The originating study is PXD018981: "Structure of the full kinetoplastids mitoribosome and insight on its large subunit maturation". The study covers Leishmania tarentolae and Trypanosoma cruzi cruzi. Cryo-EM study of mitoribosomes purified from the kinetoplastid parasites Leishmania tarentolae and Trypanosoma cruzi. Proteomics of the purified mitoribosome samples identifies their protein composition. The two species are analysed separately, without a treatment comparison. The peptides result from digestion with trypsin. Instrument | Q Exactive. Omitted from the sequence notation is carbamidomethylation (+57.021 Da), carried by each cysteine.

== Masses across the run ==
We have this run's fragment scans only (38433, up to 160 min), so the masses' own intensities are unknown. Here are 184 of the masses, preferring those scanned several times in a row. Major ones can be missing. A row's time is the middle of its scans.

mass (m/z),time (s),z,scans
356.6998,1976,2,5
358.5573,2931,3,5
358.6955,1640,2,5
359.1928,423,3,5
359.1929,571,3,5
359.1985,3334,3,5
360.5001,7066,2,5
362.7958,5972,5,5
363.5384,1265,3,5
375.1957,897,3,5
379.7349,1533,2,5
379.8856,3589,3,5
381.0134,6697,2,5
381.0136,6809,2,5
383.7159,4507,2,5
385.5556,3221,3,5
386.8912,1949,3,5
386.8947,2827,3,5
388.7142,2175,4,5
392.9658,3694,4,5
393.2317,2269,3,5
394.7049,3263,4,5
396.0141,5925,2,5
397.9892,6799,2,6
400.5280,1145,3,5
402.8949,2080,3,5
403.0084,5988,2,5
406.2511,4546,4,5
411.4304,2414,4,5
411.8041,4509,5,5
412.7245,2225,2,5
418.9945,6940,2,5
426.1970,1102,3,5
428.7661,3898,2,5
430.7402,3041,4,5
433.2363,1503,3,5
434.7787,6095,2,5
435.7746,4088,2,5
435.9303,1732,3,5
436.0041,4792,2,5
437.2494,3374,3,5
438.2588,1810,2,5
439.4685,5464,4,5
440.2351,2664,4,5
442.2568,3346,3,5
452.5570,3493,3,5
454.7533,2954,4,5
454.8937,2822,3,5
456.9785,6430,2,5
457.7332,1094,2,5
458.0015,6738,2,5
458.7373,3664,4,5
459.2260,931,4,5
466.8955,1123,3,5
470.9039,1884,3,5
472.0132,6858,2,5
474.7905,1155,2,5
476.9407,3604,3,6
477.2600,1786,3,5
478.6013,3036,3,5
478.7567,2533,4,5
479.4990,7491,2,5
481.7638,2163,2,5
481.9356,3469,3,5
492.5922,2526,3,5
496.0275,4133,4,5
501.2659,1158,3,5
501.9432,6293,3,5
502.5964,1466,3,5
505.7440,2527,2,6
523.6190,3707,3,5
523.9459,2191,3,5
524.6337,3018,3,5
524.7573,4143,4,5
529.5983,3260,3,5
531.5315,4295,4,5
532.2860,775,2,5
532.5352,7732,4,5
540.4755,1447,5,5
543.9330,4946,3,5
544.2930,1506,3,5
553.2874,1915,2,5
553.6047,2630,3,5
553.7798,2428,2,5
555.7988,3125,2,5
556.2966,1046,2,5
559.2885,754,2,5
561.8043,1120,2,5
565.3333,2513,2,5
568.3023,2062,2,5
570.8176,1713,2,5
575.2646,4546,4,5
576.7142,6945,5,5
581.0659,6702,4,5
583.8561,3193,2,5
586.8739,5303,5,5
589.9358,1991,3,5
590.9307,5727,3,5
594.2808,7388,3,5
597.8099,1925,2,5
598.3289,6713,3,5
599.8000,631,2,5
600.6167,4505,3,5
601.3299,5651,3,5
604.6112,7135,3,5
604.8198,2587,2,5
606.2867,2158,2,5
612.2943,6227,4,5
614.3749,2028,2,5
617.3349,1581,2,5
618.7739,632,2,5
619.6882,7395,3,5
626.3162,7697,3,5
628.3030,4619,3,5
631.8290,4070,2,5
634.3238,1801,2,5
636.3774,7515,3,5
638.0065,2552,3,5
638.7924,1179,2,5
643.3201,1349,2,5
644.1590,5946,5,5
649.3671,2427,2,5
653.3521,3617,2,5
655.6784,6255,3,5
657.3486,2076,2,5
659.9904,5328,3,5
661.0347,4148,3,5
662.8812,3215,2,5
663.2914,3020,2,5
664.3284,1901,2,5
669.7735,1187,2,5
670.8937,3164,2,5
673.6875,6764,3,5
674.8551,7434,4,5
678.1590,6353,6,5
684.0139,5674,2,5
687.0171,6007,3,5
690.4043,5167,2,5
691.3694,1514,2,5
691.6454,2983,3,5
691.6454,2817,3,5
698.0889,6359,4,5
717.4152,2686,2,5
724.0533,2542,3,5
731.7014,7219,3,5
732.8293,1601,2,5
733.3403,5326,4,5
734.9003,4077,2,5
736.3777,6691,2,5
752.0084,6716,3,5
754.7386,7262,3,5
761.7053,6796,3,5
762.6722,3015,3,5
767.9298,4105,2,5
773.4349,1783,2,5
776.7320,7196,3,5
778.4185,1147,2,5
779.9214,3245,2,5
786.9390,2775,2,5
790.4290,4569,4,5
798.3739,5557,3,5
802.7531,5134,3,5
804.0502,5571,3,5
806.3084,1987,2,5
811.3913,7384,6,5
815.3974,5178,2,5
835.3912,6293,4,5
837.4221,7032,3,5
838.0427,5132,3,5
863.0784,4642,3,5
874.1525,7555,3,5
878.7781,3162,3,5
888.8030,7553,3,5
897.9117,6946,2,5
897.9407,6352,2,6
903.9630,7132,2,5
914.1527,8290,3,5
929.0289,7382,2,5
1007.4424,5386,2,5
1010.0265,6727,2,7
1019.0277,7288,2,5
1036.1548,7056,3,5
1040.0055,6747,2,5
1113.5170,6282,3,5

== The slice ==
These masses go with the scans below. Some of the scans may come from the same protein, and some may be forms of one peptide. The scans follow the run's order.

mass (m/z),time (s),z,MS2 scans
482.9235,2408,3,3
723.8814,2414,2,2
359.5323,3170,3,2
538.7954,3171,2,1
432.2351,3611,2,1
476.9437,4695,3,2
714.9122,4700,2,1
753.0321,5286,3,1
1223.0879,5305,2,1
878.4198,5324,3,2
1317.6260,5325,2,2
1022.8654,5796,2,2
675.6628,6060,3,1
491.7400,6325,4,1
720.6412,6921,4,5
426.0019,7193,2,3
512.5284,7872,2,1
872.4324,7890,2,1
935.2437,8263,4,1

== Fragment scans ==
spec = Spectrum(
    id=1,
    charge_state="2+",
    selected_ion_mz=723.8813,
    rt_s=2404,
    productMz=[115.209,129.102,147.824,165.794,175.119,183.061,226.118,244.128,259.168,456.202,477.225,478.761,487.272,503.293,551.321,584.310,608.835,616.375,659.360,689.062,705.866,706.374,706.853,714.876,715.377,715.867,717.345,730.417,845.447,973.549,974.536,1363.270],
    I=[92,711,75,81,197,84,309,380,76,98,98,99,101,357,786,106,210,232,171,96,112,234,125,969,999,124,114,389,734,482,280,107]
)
First choice: ETDKKDNLGSLAR
Assignment confidence: high
Assignments:
- 175.119: y1
- 244.128: int. DK
- 456.202: b4-H2O
- 478.761: y9-NH3++
- 487.272: y9++
- 503.293: y5
- 551.321: y10++
- 584.310: b5-H2O
- 608.835: y11++
- 616.375: y6
- 659.360: y12++
- 714.876: precursor-H2O++
- 715.377: precursor-NH3++
- 717.345: b6
- 730.417: y7
- 845.447: y8
- 973.549: y9

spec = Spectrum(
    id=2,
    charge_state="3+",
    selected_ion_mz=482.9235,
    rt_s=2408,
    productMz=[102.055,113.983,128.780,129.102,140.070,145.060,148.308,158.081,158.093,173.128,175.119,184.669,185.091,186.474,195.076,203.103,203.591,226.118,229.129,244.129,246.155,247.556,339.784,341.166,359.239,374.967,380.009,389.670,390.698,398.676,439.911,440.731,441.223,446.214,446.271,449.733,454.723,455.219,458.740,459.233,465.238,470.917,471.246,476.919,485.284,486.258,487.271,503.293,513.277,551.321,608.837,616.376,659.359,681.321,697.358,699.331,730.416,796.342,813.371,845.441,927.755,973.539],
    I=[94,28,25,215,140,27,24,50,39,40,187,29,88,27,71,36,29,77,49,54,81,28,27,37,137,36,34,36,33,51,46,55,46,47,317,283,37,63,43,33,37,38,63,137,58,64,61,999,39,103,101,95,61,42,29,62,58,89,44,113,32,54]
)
Same neutral mass as scan 1, at another charge and at about the same time. Shared peaks include that scan's y6, y7, y8, y9, y9++, y10++, y11++ and y12++.
First choice: ETDKKDNLGSLAR
Assignment confidence: high
Assignments:
- 102.055: a1
- 145.060: int. GS
- 158.093: y1-NH3
- 175.119: y1
- 203.103: a2
- 229.129: y2-NH3
- 244.129: int. DK
- 246.155: y2
- 359.239: y3
- 439.911: y12+++
- 446.271: y4
- 476.919: precursor-H2O+++
- 485.284: y5-H2O
- 487.271: y9++
- 503.293: y5
- 551.321: y10++
- 608.837: y11++
- 616.376: y6
- 659.359: y12++
- 699.331: b6-H2O
- 730.416: y7
- 813.371: b7-H2O
- 845.441: y8
- 973.539: y9

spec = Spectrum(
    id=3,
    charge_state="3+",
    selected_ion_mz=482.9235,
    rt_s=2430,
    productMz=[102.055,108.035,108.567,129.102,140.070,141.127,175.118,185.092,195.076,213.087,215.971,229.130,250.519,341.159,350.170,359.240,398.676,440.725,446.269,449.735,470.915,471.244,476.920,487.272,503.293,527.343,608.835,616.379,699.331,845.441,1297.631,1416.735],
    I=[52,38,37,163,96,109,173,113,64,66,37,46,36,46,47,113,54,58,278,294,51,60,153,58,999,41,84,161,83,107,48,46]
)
Same precursor as scan 2 and at about the same time. Recurring here: scan 2's y1, y3, y4, y5, y6, y8, y9++ and y11++.
First choice: ETDKKDNLGSLAR
Assignment confidence: high
Assignments:
- 102.055: a1
- 175.118: y1
- 213.087: b2-H2O
- 229.130: y2-NH3
- 350.170: b6-H2O++
- 359.240: y3
- 446.269: y4
- 476.920: precursor-H2O+++
- 487.272: y9++
- 503.293: y5
- 608.835: y11++
- 616.379: y6
- 699.331: b6-H2O
- 845.441: y8

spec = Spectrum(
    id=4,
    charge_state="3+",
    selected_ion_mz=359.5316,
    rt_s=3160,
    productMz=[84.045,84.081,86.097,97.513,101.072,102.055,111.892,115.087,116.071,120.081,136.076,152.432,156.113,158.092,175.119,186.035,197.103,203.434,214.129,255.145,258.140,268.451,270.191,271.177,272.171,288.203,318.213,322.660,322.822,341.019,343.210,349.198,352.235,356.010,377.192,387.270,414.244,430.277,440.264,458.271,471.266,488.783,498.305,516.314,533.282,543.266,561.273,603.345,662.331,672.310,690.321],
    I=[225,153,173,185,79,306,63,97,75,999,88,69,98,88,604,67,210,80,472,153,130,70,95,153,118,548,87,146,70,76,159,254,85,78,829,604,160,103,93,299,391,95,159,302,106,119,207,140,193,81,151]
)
First choice: GRYPSEVLR
Assignment confidence: high
Assignments:
- 84.045: E-H2O immonium
- 86.097: L/I immonium
- 102.055: E immonium
- 136.076: Y immonium
- 158.092: y1-NH3
- 175.119: y1
- 197.103: b2-NH3
- 214.129: b2
- 271.177: y2-NH3
- 288.203: y2
- 349.198: a3
- 377.192: b3
- 387.270: y3
- 498.305: y4-H2O
- 516.314: y4
- 533.282: a5
- 543.266: b5-H2O
- 561.273: b5
- 603.345: y5
- 672.310: b6-H2O
- 690.321: b6
Looks chimeric with: RLTSFGAAPR, charge 3, m/z 359.20; its peaks: b2 270.191, y2 272.171, y3 343.210, y4 414.244, b4 458.271, y5 471.266

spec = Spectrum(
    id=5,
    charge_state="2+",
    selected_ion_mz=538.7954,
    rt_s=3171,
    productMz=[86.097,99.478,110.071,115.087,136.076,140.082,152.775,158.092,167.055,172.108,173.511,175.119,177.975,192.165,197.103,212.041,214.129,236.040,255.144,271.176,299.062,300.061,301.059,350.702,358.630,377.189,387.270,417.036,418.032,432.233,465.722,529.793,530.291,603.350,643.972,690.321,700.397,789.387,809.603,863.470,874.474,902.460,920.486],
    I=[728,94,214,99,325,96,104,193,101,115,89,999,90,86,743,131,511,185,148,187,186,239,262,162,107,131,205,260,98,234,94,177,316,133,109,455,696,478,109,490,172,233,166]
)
The same neutral mass as scan 4, in a different charge state and at about the same time. Recurring here: that scan's b2, b3, b6, y1, y3 and y5.
First choice: GRYPSEVLR
Assignment confidence: high
Assignments:
- 86.097: L/I immonium
- 136.076: Y immonium
- 158.092: y1-NH3
- 175.119: y1
- 197.103: b2-NH3
- 214.129: b2
- 271.176: y2-NH3
- 350.702: y6++
- 377.189: b3
- 387.270: y3
- 432.233: y7++
- 529.793: precursor-H2O++
- 603.350: y5
- 690.321: b6
- 700.397: y6
- 789.387: b7

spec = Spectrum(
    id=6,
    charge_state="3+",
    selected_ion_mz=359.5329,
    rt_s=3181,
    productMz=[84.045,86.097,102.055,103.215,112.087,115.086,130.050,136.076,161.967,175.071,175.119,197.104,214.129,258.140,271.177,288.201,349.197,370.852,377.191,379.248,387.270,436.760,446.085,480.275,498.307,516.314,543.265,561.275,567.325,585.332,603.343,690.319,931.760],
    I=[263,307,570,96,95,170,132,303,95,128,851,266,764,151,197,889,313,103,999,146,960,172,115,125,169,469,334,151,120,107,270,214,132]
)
Same neutral mass as scan 5, in a different charge state and at about the same time. The peaks in common include scan 5's b2, b3, b6, y1, y3 and y5.
First choice: GRYPSEVLR
Assignment confidence: high
Assignments:
- 84.045: E-H2O immonium
- 86.097: L/I immonium
- 102.055: E immonium
- 112.087: R-NH3 immonium
- 136.076: Y immonium
- 175.119: y1
- 197.104: b2-NH3
- 214.129: b2
- 271.177: y2-NH3
- 288.201: y2
- 349.197: a3
- 377.191: b3
- 387.270: y3
- 498.307: y4-H2O
- 516.314: y4
- 543.265: b5-H2O
- 561.275: b5
- 585.332: y5-H2O
- 603.343: y5
- 690.319: b6

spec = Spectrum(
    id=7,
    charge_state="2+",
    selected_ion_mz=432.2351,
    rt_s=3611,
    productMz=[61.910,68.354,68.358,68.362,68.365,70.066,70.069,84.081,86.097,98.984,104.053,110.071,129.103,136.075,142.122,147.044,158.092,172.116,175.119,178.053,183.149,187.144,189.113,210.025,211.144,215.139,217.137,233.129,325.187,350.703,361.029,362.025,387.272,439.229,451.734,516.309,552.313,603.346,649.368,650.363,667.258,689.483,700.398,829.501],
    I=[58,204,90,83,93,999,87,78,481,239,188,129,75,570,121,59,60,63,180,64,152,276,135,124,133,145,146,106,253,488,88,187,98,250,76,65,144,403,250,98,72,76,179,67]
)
Relative to scan 4, this peptide measures about 213.12 Da lighter. Shared peaks include that scan's y1, y3, y4 and y5.
First choice: YPSEVLR
Assignment confidence: high
Assignments:
- 70.066: P immonium
- 86.097: L/I immonium
- 136.075: Y immonium
- 158.092: y1-NH3
- 175.119: y1
- 233.129: a2
- 350.703: y6++
- 387.272: y3
- 516.309: y4
- 603.346: y5
- 700.398: y6

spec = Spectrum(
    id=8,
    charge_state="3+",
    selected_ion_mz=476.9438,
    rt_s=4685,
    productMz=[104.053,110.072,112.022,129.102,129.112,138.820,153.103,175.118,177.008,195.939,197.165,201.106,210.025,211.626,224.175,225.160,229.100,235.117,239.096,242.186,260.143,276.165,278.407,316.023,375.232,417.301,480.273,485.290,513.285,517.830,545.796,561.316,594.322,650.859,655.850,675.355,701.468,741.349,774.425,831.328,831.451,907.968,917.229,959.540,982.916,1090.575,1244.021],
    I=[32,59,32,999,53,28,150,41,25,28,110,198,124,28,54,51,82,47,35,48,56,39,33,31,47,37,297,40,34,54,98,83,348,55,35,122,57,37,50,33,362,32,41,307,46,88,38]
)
First choice: KLPMKGVNWVTR
Assignment confidence: high
Assignments:
- 104.053: M immonium
- 129.112: R immonium
- 175.118: y1
- 201.106: int. PM-CO
- 224.175: b2-H2O
- 225.160: b2-NH3
- 229.100: int. PM
- 242.186: b2
- 260.143: int. MK
- 276.165: y2
- 375.232: y3
- 480.273: y8++
- 513.285: int. PMKGV
- 545.796: y9++
- 561.316: y4
- 594.322: y10++
- 650.859: y11++
- 675.355: y5
- 774.425: y6
- 831.451: y7
- 959.540: y8
- 1090.575: y9

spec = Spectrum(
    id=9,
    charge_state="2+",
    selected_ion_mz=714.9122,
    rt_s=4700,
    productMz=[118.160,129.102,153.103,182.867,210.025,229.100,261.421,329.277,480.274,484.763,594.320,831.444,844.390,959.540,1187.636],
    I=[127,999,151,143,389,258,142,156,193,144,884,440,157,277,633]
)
Same neutral mass as scan 8, in a different charge state and at about the same time. Shared peaks include that scan's y7, y8, y8++ and y10++.
First choice: KLPMKGVNWVTR
Assignment confidence: fairly high
Assignments:
- 229.100: int. PM
- 480.274: y8++
- 594.320: y10++
- 831.444: y7
- 959.540: y8
- 1187.636: y10

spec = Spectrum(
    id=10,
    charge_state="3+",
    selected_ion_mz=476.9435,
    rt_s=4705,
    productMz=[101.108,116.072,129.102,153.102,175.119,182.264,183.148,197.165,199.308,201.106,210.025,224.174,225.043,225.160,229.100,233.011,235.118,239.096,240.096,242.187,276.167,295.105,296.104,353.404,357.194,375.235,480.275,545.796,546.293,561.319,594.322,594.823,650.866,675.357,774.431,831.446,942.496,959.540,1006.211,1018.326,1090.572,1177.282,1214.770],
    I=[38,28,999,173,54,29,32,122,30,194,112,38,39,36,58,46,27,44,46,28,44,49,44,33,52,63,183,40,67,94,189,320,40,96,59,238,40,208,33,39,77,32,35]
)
Same precursor as scan 8 and at about the same time. The peaks in common include scan 8's y6, y7, y8, y8++, y9, y9++, y10++ and y11++.
First choice: KLPMKGVNWVTR
Assignment confidence: high
Assignments:
- 101.108: a1
- 175.119: y1
- 224.174: b2-H2O
- 225.160: b2-NH3
- 242.187: b2
- 276.167: y2
- 357.194: int. PMK
- 375.235: y3
- 480.275: y8++
- 545.796: y9++
- 561.319: y4
- 594.322: y10++
- 650.866: y11++
- 675.357: y5
- 774.431: y6
- 831.446: y7
- 959.540: y8
- 1090.572: y9

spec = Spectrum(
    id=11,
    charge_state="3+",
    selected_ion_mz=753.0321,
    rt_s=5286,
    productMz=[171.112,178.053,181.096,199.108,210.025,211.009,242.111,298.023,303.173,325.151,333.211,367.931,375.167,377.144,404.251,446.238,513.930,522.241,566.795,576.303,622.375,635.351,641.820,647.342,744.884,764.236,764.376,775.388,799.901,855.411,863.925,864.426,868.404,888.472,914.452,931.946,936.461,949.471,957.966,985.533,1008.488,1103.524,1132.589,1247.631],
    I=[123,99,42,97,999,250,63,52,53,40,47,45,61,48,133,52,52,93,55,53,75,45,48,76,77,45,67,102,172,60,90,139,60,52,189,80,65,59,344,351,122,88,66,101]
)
First choice: SGPTSTQAEEAVQSFDYKRR
Assignment confidence: fairly high
Assignments:
- 242.111: b3
- 303.173: y4-NH3++
- 325.151: b4-H2O
- 622.375: y4
- 764.376: y12++
- 799.901: y13++
- 855.411: y14-NH3++
- 863.925: y14++
- 864.426: y14++ isotope
- 914.452: y15++
- 957.966: y16++
- 1008.488: y17++

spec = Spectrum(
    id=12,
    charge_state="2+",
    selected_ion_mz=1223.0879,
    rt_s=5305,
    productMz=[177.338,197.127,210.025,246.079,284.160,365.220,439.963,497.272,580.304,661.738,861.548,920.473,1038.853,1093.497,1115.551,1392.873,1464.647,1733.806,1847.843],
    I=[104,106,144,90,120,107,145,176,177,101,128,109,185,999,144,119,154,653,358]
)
First choice: NTPVSVNPTAEEIPAESESGTTSK
Assignment confidence: fairly high
Assignments:
- 197.127: int. PV
- 284.160: int. PVS
- 497.272: int. PVSVN
- 580.304: y6
- 1093.497: y11
- 1115.551: y22++
- 1464.647: y14
- 1733.806: y17
- 1847.843: y18

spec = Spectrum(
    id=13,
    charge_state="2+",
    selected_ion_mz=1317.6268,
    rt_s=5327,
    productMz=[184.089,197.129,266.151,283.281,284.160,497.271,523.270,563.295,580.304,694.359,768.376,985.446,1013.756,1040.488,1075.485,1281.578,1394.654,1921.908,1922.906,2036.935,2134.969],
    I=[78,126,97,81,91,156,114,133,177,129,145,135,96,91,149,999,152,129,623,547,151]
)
First choice: NTPVSVNPTAEEIPAESESGTTSKTS as its M+1 isotope
Assignment confidence: low
Assignments:
- 197.129: int. PV
- 266.151: int. PVS-H2O
- 284.160: int. PVS
- 497.271: int. PVSVN
- 523.270: y5
- 580.304: b6-H2O
- 694.359: b7-H2O
- 768.376: y8
- 1281.578: y13
- 1394.654: y14
- 1921.908: y19
- 1922.906: y19 isotope
- 2134.969: y21

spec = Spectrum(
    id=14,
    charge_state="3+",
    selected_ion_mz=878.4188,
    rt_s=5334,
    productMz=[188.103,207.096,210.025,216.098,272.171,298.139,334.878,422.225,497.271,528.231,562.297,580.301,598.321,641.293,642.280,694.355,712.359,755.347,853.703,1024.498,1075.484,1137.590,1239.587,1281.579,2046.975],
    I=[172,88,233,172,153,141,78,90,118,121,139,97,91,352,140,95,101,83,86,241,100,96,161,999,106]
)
First choice: NTPVSVNPTAEEIPAESESGTTSKTS
Assignment confidence: fairly high
Assignments:
- 188.103: a2
- 207.096: y2
- 216.098: b2
- 298.139: int. PAE
- 422.225: y4
- 497.271: int. PVSVN
- 528.231: int. PTAEE
- 580.301: b6-H2O
- 598.321: b6
- 641.293: y13++
- 694.355: b7-H2O
- 712.359: b7
- 1239.587: b12
- 1281.579: y13

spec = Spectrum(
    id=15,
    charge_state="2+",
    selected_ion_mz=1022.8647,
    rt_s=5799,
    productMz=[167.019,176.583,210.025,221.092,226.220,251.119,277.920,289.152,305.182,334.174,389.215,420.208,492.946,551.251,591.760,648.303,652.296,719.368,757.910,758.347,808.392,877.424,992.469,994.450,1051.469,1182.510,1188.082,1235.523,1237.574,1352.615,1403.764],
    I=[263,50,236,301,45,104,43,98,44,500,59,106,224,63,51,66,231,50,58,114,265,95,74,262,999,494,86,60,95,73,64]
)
First choice: unidentified

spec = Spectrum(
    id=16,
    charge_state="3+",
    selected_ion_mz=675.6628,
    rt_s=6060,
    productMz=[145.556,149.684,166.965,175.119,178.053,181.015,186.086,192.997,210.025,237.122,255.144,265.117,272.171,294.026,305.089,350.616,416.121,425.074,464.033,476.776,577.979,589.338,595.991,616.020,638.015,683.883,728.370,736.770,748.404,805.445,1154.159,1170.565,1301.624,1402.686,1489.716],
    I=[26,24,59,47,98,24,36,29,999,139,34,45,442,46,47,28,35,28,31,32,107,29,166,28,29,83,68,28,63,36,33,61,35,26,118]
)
First choice: TYSTMDVVEPPVRYDPR
Assignment confidence: fairly high
Assignments:
- 175.119: y1
- 237.122: a2
- 255.144: y2-NH3
- 265.117: b2
- 272.171: y2
- 728.370: int. PPVRYD
- 805.445: y6
- 1301.624: b12-H2O

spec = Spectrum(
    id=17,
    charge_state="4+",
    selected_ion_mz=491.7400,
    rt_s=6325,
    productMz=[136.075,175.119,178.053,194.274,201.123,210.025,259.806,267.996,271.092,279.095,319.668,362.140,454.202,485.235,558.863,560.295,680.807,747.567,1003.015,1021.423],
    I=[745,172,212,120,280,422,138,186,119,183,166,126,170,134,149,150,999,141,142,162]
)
First choice: unidentified

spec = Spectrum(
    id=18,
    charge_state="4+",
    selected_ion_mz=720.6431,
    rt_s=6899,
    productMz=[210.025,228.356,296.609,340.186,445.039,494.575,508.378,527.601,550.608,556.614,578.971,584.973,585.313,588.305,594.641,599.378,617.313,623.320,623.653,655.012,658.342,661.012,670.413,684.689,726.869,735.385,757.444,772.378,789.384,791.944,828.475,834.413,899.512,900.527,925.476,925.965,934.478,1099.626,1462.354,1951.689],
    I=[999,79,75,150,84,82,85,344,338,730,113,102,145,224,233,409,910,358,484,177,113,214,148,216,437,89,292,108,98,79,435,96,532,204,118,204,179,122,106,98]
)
First choice: GRYPSEVLREQHQSLSLAASAPELIK
Assignment confidence: fairly high
Assignments:
- 340.186: int. PEL
- 527.601: b13+++
- 556.614: b14+++
- 585.313: b10-H2O++
- 599.378: y5
- 623.320: b16+++
- 623.653: b16+++ isotope
- 658.342: b11++
- 661.012: b17+++
- 670.413: y6
- 684.689: b18+++
- 726.869: b12++
- 757.444: y7
- 789.384: b7
- 828.475: y8
- 834.413: b14++
- 899.512: y9
- 925.476: b16-H2O++
- 925.965: b16-NH3++
- 934.478: b16++
- 1099.626: y11

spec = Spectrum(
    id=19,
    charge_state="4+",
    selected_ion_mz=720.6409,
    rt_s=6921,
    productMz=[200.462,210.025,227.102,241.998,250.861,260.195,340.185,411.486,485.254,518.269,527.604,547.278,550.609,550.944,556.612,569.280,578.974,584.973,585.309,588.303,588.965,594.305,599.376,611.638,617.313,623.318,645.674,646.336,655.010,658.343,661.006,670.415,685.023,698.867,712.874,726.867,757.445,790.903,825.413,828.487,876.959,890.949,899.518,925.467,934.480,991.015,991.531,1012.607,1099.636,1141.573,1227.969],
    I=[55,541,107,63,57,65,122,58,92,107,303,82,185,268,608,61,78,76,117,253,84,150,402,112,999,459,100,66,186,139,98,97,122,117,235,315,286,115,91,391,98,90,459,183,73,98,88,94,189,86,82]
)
Same precursor as scan 18 and at about the same time. The peaks in common include that scan's b16+++, b17+++, y5, y6, y7, y8, y9 and y11.
First choice: GRYPSEVLREQHQSLSLAASAPELIK
Assignment confidence: high
Assignments:
- 227.102: int. PE
- 260.195: y2
- 340.185: int. PEL
- 527.604: b13+++
- 556.612: b14+++
- 585.309: b10-H2O++
- 594.305: b10++
- 599.376: y5
- 623.318: b16+++
- 658.343: b11++
- 661.006: b17+++
- 670.415: y6
- 726.867: b12++
- 757.445: y7
- 790.903: b13++
- 825.413: b14-H2O++
- 828.487: y8
- 890.949: b15++
- 899.518: y9
- 925.467: b16-H2O++
- 934.480: b16++
- 991.015: b17++
- 1012.607: y10
- 1099.636: y11

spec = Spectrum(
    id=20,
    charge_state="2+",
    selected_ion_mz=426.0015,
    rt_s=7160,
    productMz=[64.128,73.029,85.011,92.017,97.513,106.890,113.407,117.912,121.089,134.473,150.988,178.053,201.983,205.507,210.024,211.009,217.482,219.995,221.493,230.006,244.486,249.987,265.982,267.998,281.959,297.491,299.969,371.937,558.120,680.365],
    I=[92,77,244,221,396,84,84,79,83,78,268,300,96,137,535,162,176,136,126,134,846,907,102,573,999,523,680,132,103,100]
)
First choice: no reliable match

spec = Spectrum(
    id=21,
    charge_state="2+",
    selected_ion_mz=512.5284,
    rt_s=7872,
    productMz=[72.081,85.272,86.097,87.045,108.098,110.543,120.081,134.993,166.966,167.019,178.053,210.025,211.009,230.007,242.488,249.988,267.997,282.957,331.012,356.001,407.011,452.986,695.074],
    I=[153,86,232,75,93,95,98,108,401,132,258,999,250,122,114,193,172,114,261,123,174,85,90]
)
First choice: no reliable match

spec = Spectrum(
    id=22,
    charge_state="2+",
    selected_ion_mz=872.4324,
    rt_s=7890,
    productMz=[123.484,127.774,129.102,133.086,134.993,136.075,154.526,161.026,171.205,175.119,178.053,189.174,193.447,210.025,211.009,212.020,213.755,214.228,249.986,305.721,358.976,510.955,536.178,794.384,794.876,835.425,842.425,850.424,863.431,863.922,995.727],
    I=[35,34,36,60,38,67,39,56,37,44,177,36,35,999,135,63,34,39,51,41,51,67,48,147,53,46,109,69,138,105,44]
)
First choice: unknown

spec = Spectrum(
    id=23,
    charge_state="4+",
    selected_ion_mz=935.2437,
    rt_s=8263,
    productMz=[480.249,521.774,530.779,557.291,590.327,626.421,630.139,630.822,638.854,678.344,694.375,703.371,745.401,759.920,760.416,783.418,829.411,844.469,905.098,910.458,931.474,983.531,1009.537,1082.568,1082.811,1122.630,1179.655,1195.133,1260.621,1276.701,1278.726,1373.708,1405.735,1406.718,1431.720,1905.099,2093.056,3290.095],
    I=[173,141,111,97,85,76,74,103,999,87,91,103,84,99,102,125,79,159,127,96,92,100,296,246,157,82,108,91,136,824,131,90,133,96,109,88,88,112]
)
First choice: ALSHAPPAVDTAELDSPFLSSLLEPPVTVALHDATR
Assignment confidence: fairly high
Assignments:
- 480.249: b5
- 521.774: b11-H2O++
- 530.779: b11++
- 557.291: b12-H2O++
- 590.327: y11++
- 630.822: b13++
- 638.854: y12++
- 678.344: b14-H2O++
- 694.375: y6-H2O
- 703.371: y13++
- 745.401: b8
- 759.920: y14++
- 760.416: y14++ isotope
- 783.418: y7
- 844.469: b9
- 910.458: b18++
- 983.531: y9
- 1179.655: y11
- 1260.621: b13
- 1276.701: y12
- 1373.708: b14
- 1405.735: y13

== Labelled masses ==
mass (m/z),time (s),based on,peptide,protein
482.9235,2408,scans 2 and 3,ETDKKDNLGSLAR,a variant or close relative of Treble clef zinc finger domain-containing protein (A0A2V2XL05)
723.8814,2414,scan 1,ETDKKDNLGSLAR,a variant or close relative of Treble clef zinc finger domain-containing protein (A0A2V2XL05)
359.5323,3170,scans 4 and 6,GRYPSEVLR,Treble clef zinc finger domain-containing protein (A0A2V2XL05)
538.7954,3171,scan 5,GRYPSEVLR,Treble clef zinc finger domain-containing protein (A0A2V2XL05)
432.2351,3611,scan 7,YPSEVLR,Treble clef zinc finger domain-containing protein (A0A2V2XL05)
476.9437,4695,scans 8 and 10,KLPMKGVNWVTR,Treble clef zinc finger domain-containing protein (A0A2V2XL05)
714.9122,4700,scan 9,KLPMKGVNWVTR,Treble clef zinc finger domain-containing protein (A0A2V2XL05)
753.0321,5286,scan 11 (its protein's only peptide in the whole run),SGPTSTQAEEAVQSFDYKRR,Uncharacterized protein (A0A2V2W8B2) (rests on one peptide)
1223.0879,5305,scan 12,NTPVSVNPTAEEIPAESESGTTSK,Putative RNA editing complex protein MP18 (A0A2V2VUV3)
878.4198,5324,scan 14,NTPVSVNPTAEEIPAESESGTTSKTS,Putative RNA editing complex protein MP18 (A0A2V2VUV3)
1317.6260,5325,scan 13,NTPVSVNPTAEEIPAESESGTTSKTS as its M+1 isotope (uncertain),"Putative RNA editing complex protein MP18 (A0A2V2VUV3), if the peptide is right"
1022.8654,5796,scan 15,unlabelled,-
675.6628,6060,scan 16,TYSTMDVVEPPVRYDPR,Uncharacterized protein (A0A2V2X7T2)
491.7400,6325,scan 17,unlabelled,-
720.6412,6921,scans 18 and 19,GRYPSEVLREQHQSLSLAASAPELIK,Treble clef zinc finger domain-containing protein (A0A2V2XL05)
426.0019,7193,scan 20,unlabelled,-
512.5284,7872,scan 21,unlabelled,-
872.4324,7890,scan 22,unlabelled,-
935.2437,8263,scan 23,ALSHAPPAVDTAELDSPFLSSLLEPPVTVALHDATR,Uncharacterized protein (A0A2V2X7T2)

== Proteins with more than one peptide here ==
- Scans 1, 2, 3, 4, 5, 6, 7, 8, 9, 10, 18 and 19: 5 peptides of Treble clef zinc finger domain-containing protein (C3747_2g119, A0A2V2XL05, Trypanosoma cruzi) or of its close relatives.
- Scans 12 and 14: 2 peptides of Putative RNA editing complex protein MP18 (C3747_73g19, A0A2V2VUV3, Trypanosoma cruzi). These scans cover residues 136-161 of its 161 residues. Scan 13 may belong here too.
- Scans 16 and 23: 2 peptides of Uncharacterized protein (C3747_21g175, A0A2V2X7T2, Trypanosoma cruzi). These scans cover residues 30-82 of its 692 residues.